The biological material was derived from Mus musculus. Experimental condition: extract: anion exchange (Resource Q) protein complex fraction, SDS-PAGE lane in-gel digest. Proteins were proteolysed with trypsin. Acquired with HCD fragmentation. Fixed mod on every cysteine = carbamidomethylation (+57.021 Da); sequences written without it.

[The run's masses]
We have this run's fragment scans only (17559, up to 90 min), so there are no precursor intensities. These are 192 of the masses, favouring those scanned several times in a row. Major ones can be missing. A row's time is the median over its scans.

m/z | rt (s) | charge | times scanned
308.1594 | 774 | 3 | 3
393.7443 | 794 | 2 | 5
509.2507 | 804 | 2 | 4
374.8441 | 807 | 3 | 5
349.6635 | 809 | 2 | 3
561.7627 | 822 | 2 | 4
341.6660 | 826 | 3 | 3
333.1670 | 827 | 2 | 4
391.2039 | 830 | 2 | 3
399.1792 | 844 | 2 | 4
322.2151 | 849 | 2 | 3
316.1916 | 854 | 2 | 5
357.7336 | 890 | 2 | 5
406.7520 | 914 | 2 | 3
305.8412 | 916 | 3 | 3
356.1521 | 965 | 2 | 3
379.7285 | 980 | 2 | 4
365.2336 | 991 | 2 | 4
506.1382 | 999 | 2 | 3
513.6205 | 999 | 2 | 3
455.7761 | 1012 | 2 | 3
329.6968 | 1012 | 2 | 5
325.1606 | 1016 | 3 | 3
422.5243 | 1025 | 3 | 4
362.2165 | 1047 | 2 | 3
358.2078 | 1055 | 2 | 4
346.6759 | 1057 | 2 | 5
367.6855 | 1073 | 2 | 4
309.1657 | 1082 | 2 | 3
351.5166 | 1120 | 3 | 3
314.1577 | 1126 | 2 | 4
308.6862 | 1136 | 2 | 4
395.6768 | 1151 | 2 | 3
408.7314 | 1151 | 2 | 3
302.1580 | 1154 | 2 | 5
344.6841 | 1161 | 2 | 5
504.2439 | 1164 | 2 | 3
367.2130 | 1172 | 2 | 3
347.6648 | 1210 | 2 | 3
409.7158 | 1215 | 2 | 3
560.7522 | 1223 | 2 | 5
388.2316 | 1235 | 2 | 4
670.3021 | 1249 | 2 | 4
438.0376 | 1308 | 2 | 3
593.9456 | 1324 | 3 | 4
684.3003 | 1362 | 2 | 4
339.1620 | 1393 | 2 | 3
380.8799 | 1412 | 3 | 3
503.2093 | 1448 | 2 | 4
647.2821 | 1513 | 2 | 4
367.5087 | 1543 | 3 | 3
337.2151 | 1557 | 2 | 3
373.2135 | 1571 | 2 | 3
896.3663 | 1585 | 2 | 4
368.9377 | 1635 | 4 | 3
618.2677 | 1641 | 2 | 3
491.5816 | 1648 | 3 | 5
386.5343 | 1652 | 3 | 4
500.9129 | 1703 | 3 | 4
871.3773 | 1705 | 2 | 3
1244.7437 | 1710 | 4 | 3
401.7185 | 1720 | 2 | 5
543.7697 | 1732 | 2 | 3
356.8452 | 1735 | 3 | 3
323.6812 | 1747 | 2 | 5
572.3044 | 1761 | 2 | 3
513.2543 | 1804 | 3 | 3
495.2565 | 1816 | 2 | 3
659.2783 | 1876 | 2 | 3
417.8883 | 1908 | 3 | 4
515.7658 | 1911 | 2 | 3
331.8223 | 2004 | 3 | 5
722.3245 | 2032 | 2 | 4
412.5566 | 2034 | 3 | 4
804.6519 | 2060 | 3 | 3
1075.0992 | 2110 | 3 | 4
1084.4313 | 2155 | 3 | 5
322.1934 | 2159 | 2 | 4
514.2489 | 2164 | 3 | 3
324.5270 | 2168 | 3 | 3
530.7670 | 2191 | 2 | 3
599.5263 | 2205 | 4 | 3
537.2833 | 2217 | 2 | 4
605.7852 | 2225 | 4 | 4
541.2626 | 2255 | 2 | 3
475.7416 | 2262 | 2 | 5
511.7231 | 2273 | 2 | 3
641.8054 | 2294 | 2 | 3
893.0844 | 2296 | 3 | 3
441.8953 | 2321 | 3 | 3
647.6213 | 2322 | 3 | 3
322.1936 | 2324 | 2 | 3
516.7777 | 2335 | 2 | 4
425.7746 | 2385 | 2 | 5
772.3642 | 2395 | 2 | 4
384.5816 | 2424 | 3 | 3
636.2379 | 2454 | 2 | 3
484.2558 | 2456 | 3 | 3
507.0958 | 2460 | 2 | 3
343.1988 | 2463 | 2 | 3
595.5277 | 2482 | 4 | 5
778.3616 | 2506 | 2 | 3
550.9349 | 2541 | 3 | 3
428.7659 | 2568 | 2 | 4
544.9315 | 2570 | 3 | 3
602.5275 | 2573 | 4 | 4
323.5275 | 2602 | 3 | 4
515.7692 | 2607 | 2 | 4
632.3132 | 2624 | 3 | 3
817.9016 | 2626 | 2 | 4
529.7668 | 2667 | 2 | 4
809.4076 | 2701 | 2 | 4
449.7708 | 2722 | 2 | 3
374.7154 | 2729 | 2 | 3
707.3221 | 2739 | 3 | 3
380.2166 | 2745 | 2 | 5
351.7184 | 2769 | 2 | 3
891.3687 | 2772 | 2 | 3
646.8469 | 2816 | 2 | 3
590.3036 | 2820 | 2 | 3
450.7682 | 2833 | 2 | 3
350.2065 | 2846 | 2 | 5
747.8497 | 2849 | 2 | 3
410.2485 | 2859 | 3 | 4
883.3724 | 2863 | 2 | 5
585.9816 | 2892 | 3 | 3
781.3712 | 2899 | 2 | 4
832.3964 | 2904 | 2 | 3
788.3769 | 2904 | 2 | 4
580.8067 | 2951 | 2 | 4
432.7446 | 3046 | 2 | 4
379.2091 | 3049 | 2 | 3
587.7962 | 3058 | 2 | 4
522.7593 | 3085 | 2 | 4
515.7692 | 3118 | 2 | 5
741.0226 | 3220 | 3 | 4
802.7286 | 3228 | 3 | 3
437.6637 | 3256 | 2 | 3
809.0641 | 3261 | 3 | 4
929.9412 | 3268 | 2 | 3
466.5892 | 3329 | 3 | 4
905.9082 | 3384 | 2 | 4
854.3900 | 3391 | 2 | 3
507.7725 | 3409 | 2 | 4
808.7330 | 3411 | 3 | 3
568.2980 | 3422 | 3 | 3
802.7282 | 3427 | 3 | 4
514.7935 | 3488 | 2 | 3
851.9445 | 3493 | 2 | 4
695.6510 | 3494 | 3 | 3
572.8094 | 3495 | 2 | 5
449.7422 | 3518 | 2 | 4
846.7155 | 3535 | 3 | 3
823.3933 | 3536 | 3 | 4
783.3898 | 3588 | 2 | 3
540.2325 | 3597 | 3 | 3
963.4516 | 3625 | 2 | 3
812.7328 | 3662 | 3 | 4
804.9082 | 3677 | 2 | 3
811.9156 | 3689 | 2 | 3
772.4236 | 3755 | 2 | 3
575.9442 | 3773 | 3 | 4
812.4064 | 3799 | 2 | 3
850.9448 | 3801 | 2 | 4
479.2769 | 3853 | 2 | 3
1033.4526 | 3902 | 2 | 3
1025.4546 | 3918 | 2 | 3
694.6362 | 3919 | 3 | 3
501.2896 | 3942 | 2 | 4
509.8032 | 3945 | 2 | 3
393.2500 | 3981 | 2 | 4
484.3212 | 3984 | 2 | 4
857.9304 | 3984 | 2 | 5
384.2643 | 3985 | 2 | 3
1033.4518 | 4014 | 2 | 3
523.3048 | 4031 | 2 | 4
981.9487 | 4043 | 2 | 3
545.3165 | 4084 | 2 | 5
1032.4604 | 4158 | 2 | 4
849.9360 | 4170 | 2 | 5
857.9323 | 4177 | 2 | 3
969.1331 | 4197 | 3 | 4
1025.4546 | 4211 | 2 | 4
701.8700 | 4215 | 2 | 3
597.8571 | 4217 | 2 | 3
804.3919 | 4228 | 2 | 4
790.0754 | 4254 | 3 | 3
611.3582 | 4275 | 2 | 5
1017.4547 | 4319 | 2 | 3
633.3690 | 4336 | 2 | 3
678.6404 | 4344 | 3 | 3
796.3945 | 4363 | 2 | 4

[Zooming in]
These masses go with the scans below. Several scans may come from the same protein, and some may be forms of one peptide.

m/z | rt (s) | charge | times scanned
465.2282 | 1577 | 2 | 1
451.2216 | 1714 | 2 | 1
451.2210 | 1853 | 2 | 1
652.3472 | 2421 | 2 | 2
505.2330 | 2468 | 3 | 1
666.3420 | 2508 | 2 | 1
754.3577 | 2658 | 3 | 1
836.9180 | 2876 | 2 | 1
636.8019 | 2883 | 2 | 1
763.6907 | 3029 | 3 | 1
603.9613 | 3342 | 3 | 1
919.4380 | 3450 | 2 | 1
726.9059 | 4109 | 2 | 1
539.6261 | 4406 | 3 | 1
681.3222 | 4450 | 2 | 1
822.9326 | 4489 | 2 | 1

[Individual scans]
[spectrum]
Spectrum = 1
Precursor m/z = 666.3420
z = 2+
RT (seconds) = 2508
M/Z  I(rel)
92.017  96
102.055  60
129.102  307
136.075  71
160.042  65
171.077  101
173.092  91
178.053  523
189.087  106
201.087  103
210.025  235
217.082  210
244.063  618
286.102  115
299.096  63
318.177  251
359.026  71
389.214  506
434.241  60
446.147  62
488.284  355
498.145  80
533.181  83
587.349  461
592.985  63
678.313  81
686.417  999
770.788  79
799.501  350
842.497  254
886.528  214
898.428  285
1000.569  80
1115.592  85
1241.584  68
Call: TS[+27.9949]DNSIVVVAGNK
Certainty: 0.40
Other contenders: T[+27.9949]SDNSIVVVAGNK 0.25; [+27.9949]-TSDNSIVVVAGNK 0.20
Ion assignments, assuming the first:
y1-H2O: 129.102
a2: 189.087
b2: 217.082
y3: 318.177
y4: 389.214
b4: 446.147
y5: 488.284
b5: 533.181
y6: 587.349
y7: 686.417
y8: 799.501
y9: 886.528
y10: 1000.569
y11: 1115.592

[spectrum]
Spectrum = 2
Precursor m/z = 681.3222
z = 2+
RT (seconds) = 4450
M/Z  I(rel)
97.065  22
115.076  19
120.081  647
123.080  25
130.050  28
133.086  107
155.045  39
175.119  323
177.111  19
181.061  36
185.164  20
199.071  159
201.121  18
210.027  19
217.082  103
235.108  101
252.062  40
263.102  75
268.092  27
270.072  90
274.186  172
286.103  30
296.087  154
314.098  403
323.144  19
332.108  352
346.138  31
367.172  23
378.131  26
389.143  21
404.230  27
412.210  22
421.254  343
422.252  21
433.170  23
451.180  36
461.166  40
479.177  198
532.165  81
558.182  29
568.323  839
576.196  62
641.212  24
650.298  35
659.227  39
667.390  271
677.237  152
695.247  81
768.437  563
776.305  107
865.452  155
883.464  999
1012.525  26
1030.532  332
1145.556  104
Call: [+27.9949]-TSDFDTVFFVR
Certainty: 0.85
Ion assignments:
imm F: 120.081
b1: 130.050
y1: 175.119
b2-H2O: 199.071
internal TV: 201.121
b2: 217.082
internal DF-CO: 235.108
internal DF: 263.102
y2: 274.186
b3-H2O: 314.098
b3: 332.108
internal DFD: 378.131
y3-NH3: 404.230
y3: 421.254
a4: 451.180
b4-H2O: 461.166
b4: 479.177
y4: 568.323
b5-H2O: 576.196
y5: 667.390
b6-H2O: 677.237
b6: 695.247
y6: 768.437
b7-H2O: 776.305
y7-H2O: 865.452
y7: 883.464
y8-H2O: 1012.525
y8: 1030.532
y9: 1145.556

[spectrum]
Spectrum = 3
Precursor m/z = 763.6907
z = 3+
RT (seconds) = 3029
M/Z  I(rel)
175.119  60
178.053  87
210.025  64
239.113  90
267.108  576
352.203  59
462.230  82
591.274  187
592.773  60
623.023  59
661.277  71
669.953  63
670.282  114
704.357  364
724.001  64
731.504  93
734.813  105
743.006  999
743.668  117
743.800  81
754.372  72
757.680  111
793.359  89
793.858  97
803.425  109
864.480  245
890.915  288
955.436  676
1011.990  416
Call: T[+27.9949]HIEQRPDCSSFVIESAER
Certainty: 0.65
Other contenders: [+27.9949]-THIEQRPDCSSFVIESAER 0.20
Ion assignments, assuming the first:
y1: 175.119
a2: 239.113
b2: 267.108
a3: 352.203
y4: 462.230
y5: 591.274
b11-H2O++: 661.277
b11++: 670.282
y6: 704.357
b12-H2O++: 734.813
p-H2O+++: 757.680
b13++: 793.359
b13++ iso1: 793.858
y7: 803.425
y15++: 890.915
y16++: 955.436
y17++: 1011.990

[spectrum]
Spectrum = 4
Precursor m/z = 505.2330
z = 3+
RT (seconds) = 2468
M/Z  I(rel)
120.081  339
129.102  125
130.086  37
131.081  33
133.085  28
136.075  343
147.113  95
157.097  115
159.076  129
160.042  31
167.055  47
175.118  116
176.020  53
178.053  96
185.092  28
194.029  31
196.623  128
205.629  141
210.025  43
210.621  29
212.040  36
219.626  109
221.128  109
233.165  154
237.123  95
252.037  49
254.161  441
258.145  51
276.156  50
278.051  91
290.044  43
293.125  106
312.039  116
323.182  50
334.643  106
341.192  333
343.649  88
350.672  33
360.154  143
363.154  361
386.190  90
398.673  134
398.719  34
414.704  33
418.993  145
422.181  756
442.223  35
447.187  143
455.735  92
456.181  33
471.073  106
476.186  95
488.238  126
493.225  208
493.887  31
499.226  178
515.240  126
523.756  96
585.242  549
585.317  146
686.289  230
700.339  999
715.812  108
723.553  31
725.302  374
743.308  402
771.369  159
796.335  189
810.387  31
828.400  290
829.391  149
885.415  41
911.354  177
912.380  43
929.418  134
Call: RPSPFDAGTYSCR
Certainty: 0.99
Ion assignments:
imm F: 120.081
internal GT-CO: 131.081
imm Y: 136.075
internal PS-CO: 157.097
internal GT: 159.076
y1: 175.118
internal PS: 185.092
b4-H2O++: 210.621
b4++: 219.626
b2: 254.161
y4++: 293.125
b3-H2O: 323.182
y5-H2O++: 334.643
b3: 341.192
y5++: 343.649
b6++: 350.672
internal PFD: 360.154
y6-H2O++: 363.154
b7++: 386.190
y7-H2O++: 398.673
b8++: 414.704
y3: 422.181
internal SPFD: 447.187
y8-H2O++: 456.181
p-H2O+++: 499.226
y4: 585.242
b5: 585.317
y5: 686.289
b6: 700.339
y6-H2O: 725.302
y6: 743.308
b7: 771.369
y7-H2O: 796.335
b8-H2O: 810.387
b8: 828.400
y8-H2O: 911.354

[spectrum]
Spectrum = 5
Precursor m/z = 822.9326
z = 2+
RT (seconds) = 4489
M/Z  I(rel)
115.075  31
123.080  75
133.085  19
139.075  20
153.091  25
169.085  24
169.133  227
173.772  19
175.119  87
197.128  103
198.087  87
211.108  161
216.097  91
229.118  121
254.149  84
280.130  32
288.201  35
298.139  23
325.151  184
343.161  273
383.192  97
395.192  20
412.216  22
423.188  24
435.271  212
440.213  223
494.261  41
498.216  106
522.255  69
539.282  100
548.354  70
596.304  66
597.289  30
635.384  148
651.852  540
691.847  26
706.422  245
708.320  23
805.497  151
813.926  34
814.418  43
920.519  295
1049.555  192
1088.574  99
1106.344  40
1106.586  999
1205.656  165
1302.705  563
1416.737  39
Call: VT[+27.9949]NPVGEDVASIFLR
Certainty: 0.45
Other contenders: [+27.9949]-VTNPVGEDVASIFLR 0.40
Ion assignments, assuming the first:
internal PV-CO: 169.133
y1: 175.119
internal PV: 197.128
b2-H2O: 211.108
b2: 229.118
internal PVG: 254.149
y2: 288.201
b3-H2O: 325.151
b3: 343.161
internal PVGE: 383.192
a4: 412.216
b4-NH3: 423.188
y3: 435.271
b4: 440.213
internal PVGED: 498.216
b5-NH3: 522.255
b5: 539.282
y4: 548.354
b6: 596.304
internal PVGEDV: 597.289
y5: 635.384
y12++: 651.852
y6: 706.422
b7-NH3: 708.320
y7: 805.497
p-H2O++: 813.926
p-NH3++: 814.418
y8: 920.519
y9: 1049.555
y10-H2O: 1088.574
y10: 1106.586
y11: 1205.656
y12: 1302.705
y13: 1416.737

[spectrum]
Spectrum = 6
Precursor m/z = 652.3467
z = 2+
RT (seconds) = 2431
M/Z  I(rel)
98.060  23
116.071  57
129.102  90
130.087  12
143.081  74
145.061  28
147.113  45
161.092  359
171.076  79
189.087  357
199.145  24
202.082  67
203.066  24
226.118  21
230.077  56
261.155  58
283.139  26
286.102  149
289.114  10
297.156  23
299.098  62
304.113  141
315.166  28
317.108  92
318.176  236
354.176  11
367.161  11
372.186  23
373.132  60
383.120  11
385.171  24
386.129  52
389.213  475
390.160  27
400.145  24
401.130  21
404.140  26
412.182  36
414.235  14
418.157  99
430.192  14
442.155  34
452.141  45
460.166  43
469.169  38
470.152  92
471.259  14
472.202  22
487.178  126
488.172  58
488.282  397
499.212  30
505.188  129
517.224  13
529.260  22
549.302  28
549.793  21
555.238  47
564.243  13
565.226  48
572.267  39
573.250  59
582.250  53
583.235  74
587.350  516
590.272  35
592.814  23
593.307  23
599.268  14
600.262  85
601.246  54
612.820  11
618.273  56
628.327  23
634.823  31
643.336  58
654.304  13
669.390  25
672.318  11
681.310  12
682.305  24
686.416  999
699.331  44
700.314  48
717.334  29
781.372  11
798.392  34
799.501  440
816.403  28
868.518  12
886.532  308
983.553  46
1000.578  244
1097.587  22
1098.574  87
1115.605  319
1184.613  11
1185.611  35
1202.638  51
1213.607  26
Call: TSDNSIVVVAGNK
Certainty: 0.99
Ion assignments:
y1-H2O: 129.102
y1-NH3: 130.087
y1: 147.113
a2: 161.092
b2-H2O: 171.076
b2: 189.087
internal VV: 199.145
internal NS: 202.082
internal SD: 203.066
internal DN: 230.077
y2: 261.155
b3-H2O: 286.102
internal NSI-H2O: 297.156
internal SDN-H2O: 299.098
b3: 304.113
internal NSI: 315.166
internal SDN: 317.108
y3: 318.176
y4-NH3: 372.186
y4: 389.213
a4: 390.160
b4-H2O: 400.145
b4-NH3: 401.130
internal SDNS: 404.140
internal NSIV: 414.235
b4: 418.157
internal DNSI: 430.192
y5-NH3: 471.259
b5-H2O: 487.178
y5: 488.282
b5: 505.188
y11-H2O++: 549.302
y11-NH3++: 549.793
y6: 587.350
y12-H2O++: 592.814
y12-NH3++: 593.307
b6-H2O: 600.262
b6-NH3: 601.246
b6: 618.273
p-H2O++: 643.336
y7-NH3: 669.390
y7: 686.416
b7-H2O: 699.331
b7-NH3: 700.314
b7: 717.334
b8-H2O: 798.392
y8: 799.501
b8: 816.403
y9-H2O: 868.518
y9: 886.532
y10-NH3: 983.553
y10: 1000.578
y11-H2O: 1097.587
y11-NH3: 1098.574
y11: 1115.605
y12-NH3: 1185.611
y12: 1202.638

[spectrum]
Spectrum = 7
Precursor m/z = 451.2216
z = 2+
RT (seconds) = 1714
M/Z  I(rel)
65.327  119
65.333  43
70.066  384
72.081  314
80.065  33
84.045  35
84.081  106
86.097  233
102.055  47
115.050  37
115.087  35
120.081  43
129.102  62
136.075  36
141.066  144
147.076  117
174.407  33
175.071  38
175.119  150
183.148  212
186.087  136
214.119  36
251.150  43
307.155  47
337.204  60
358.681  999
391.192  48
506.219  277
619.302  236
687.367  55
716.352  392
Call: GGAPLDTS[+27.9949]R
Certainty: 0.45
Other contenders: GGAPLDT[+27.9949]SR 0.40
Ion assignments, assuming the first:
imm P: 70.066
imm L/I: 86.097
b2: 115.050
y1: 175.119
b3: 186.087
y6++: 358.681
y3: 391.192
y4: 506.219
y5: 619.302
y6: 716.352

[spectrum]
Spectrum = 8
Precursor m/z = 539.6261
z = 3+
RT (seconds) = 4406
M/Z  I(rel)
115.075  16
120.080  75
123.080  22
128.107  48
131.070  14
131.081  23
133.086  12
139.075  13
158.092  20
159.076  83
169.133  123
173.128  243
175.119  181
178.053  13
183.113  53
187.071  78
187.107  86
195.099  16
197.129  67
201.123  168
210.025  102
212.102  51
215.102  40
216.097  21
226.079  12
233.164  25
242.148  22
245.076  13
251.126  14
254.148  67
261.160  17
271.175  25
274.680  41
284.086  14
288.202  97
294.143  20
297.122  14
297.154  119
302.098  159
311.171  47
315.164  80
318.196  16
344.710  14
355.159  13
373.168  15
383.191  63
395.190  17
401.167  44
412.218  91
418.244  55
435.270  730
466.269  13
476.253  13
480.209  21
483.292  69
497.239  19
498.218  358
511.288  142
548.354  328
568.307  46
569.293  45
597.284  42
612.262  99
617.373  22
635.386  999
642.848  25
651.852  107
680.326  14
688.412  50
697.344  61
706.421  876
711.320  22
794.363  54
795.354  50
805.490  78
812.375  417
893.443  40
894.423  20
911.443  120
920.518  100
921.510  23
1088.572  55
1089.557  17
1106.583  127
Call: VTNPVGEDVASIFLR
Certainty: 0.99
Ion assignments:
imm F: 120.080
internal AS-CO: 131.081
y1-NH3: 158.092
internal AS: 159.076
internal PV-CO: 169.133
a2: 173.128
y1: 175.119
b2-H2O: 183.113
internal GE: 187.071
internal DV-CO: 187.107
internal PV: 197.129
b2: 201.123
internal NP: 212.102
internal DV: 215.102
internal TN: 216.097
internal IF-CO: 233.164
internal ED: 245.076
internal PVG: 254.148
internal IF: 261.160
y2-NH3: 271.175
y4++: 274.680
internal GED-H2O: 284.086
y2: 288.202
b3-H2O: 297.154
internal GED: 302.098
internal NPV: 311.171
b3: 315.164
y5++: 318.196
y6-H2O++: 344.710
internal DVAS: 373.168
internal PVGE: 383.191
b4-NH3: 395.190
internal VGED: 401.167
b4: 412.218
y3-NH3: 418.244
y3: 435.270
a5: 483.292
internal PVGED: 498.218
b5: 511.288
y4: 548.354
b6: 568.307
internal PVGEDV: 597.284
y5-H2O: 617.373
y5: 635.386
y12-H2O++: 642.848
y12++: 651.852
b7-NH3: 680.326
y6-H2O: 688.412
b7: 697.344
y6: 706.421
b8-H2O: 794.363
b8-NH3: 795.354
y7: 805.490
b8: 812.375
b9-NH3: 894.423
b9: 911.443
y8: 920.518
y10-H2O: 1088.572
y10-NH3: 1089.557
y10: 1106.583

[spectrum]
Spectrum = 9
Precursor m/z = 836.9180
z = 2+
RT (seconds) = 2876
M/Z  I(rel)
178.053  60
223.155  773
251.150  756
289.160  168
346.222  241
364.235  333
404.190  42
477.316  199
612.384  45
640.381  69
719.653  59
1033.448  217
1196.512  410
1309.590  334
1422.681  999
Call: HILIYSDVAQEDGGR
Certainty: 0.90
Ion assignments:
a2: 223.155
b2: 251.150
y3: 289.160
b3-H2O: 346.222
b3: 364.235
y4: 404.190
b4: 477.316
a5: 612.384
b5: 640.381
y10: 1033.448
y11: 1196.512
y12: 1309.590
y13: 1422.681

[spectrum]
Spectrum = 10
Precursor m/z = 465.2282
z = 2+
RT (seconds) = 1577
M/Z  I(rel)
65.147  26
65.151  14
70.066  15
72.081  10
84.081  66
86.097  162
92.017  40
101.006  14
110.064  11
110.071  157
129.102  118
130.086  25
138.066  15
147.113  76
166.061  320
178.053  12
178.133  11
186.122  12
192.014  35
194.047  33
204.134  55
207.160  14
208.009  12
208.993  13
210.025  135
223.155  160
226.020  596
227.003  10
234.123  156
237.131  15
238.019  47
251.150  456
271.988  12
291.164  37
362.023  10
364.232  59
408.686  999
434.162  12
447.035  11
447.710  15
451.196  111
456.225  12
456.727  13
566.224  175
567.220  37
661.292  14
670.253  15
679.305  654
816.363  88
Call: IHLDCSGK
Certainty: 0.99
Ion assignments:
imm K-NH3: 84.081
imm L/I: 86.097
imm H: 110.071
y1-H2O: 129.102
y1-NH3: 130.086
y1: 147.113
y2-H2O: 186.122
y2: 204.134
a2: 223.155
b2: 251.150
y3: 291.164
b3: 364.232
y7++: 408.686
y4: 451.196
p-H2O++: 456.225
p-H2O++ iso1: 456.727
y5: 566.224
y6-H2O: 661.292
y6: 679.305
y7: 816.363

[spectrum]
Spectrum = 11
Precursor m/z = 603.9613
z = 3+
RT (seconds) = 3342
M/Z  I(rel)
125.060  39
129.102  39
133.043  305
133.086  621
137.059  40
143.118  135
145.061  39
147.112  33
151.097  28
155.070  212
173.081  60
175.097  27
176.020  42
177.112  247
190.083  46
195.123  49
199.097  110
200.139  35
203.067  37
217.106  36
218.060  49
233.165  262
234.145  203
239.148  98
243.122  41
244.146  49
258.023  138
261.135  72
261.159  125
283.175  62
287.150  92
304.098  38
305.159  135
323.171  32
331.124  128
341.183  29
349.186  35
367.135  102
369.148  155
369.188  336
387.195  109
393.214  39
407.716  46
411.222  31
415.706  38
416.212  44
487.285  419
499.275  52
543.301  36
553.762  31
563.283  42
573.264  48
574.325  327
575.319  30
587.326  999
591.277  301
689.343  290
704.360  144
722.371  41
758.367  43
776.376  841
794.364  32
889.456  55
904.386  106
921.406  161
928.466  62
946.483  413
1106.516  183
Call: IFSENICGLSDSPGVSK
Certainty: 0.99
Ion assignments:
y1-H2O: 129.102
imm C(cam): 133.043
y1: 147.112
internal SD: 203.067
internal CG: 218.060
a2: 233.165
y2: 234.145
y5++: 244.146
b2: 261.159
internal SEN: 331.124
internal SPGV: 341.183
y5: 487.285
y11++: 553.762
a5: 563.283
b5-H2O: 573.264
y6: 574.325
b5: 591.277
y7: 689.343
b6: 704.360
y8-H2O: 758.367
y8: 776.376
y9: 889.456
b8-NH3: 904.386
b8: 921.406
y10-H2O: 928.466
y10: 946.483
y11: 1106.516

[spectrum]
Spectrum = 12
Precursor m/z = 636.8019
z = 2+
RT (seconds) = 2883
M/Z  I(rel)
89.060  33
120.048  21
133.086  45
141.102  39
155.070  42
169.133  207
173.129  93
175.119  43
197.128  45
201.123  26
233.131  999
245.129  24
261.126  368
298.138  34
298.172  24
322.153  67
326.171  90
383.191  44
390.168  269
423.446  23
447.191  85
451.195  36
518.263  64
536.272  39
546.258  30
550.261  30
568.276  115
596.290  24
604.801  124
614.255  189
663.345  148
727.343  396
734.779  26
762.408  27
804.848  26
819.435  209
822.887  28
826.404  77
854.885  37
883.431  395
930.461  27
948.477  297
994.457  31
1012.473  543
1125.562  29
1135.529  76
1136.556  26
Call: M[+15.9949]IEGVLYEM[+15.9949]R
Certainty: 0.99
Ion assignments:
a1: 120.048
y1: 175.119
b2-CH4SO: 197.128
a2: 233.131
b2: 261.126
y2: 322.153
b3-CH4SO: 326.171
b4-CH4SO: 383.191
b3: 390.168
b4: 447.191
y3: 451.195
a5: 518.263
b5: 546.258
y4-CH4SO: 550.261
p-CH4SO++: 604.801
y4: 614.255
y5-CH4SO: 663.345
y5: 727.343
y6-CH4SO: 762.408
y7-CH4SO: 819.435
y6: 826.404
y7: 883.431
y8-CH4SO: 948.477
y8-H2O: 994.457
y8: 1012.473
y9: 1125.562

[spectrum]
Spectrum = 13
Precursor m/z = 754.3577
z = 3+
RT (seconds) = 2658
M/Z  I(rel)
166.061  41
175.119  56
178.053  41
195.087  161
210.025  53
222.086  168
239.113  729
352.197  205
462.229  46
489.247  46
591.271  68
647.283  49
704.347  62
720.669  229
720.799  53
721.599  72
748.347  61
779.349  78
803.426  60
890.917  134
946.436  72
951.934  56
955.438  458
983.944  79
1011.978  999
Call: THIEQRPDCSSFVIESAER
Certainty: 0.99
Ion assignments:
y1: 175.119
b2: 239.113
b3: 352.197
y4: 462.229
b8++: 489.247
y5: 591.271
b11-H2O++: 647.283
p-H2O+++: 748.347
b13++: 779.349
y7: 803.426
y15++: 890.917
y16-H2O++: 946.436
y16++: 955.438
y17++: 1011.978

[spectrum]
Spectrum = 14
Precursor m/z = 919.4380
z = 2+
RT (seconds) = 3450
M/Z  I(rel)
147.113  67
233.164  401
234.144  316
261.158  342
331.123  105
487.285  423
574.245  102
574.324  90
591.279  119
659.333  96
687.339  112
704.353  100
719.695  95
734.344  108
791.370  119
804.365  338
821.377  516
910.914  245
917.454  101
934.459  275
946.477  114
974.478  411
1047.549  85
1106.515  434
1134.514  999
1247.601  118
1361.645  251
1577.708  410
Compared with scan 11, this peptide measures about 28.00 Da heavier. The peaks in common include that scan's b2, b5, b6, y1, y2, y5 and y6. Moved by the same mass: that scan's y8 to 804.365, y9 to 917.454, y10 to 974.478, y11 to 1134.514.
Call: IFSENICGLS[+27.9949]DSPGVSK
Certainty: 0.75
Other contenders: IFSENICGLSDS[+27.9949]PGVSK 0.10
Ion assignments, assuming the first:
y1: 147.113
a2: 233.164
y2: 234.144
b2: 261.158
internal SEN: 331.123
y5: 487.285
b5-NH3: 574.245
y6: 574.324
b5: 591.279
b6-NH3: 687.339
b6: 704.353
y8: 804.365
p-NH3++: 910.914
y9: 917.454
y10: 974.478
y11: 1134.514
y12: 1247.601
y13: 1361.645
y15: 1577.708

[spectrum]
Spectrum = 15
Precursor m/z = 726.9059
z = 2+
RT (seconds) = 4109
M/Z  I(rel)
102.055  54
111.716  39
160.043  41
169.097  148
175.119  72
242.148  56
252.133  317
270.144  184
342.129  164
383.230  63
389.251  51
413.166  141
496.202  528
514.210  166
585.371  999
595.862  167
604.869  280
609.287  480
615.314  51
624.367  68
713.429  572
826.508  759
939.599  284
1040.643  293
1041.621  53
Call: [+27.9949]-SEPATLLQPVTIR
Certainty: 0.90
Ion assignments:
imm E: 102.055
internal PA: 169.097
y1: 175.119
internal LQ: 242.148
internal PAT-H2O: 252.133
internal PAT: 270.144
b3: 342.129
internal PATL: 383.230
y3: 389.251
b4: 413.166
b5-H2O: 496.202
b5: 514.210
y5: 585.371
y11-H2O++: 595.862
y11++: 604.869
b6-H2O: 609.287
internal PATLLQ: 624.367
y6: 713.429
y7: 826.508
y8: 939.599
y9: 1040.643

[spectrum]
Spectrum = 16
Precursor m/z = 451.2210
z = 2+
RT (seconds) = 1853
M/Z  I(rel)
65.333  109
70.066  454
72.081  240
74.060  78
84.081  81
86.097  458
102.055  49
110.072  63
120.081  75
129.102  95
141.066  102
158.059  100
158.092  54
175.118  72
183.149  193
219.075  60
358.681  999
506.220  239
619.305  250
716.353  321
Call: GGAPLDTS[+27.9949]R
Certainty: 0.45
Other contenders: GGAPLDT[+27.9949]SR 0.40
Ion assignments, assuming the first:
imm P: 70.066
imm T: 74.060
imm L/I: 86.097
a3: 158.092
y1: 175.118
y6++: 358.681
y4: 506.220
y5: 619.305
y6: 716.353

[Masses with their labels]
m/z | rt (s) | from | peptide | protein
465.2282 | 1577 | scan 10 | IHLDCSGK | Mybpc2
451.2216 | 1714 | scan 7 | GGAPLDTS[+27.9949]R (site uncertain) | Mybpc2
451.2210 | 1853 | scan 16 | GGAPLDTS[+27.9949]R (site uncertain) | Mybpc2
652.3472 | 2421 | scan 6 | TSDNSIVVVAGNK | Mybpc2
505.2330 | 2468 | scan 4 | RPSPFDAGTYSCR | Mybpc2
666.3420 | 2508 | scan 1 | TS[+27.9949]DNSIVVVAGNK (site uncertain) | Mybpc2
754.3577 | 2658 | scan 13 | THIEQRPDCSSFVIESAER | Mybpc2
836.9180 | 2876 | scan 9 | HILIYSDVAQEDGGR | Mybpc2
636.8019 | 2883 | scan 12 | M[+15.9949]IEGVLYEM[+15.9949]R | Mybpc2
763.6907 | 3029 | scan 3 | T[+27.9949]HIEQRPDCSSFVIESAER (site uncertain) | Mybpc2
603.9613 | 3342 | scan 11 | IFSENICGLSDSPGVSK | Mybpc2
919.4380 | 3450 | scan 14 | IFSENICGLS[+27.9949]DSPGVSK (site uncertain) | Mybpc2
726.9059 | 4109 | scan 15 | [+27.9949]-SEPATLLQPVTIR | Mybpc2
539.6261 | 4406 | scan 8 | VTNPVGEDVASIFLR | Mybpc2
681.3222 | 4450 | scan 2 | [+27.9949]-TSDFDTVFFVR | Mybpc2
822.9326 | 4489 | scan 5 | VT[+27.9949]NPVGEDVASIFLR (site uncertain) | Mybpc2

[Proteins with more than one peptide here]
- Scans 1, 2, 3, 4, 5, 6, 7, 8, 9, 10, 11, 12, 13, 14, 15 and 16: 11 peptides of Myosin-binding protein C, fast-type (Mybpc2, Q5XKE0). These scans cover residues 399-413, 536-556, 587-605, 615-629, 698-707, 815-827, 872-880, 885-895, 1001-1017 and 1104-1116 of its 1136 residues.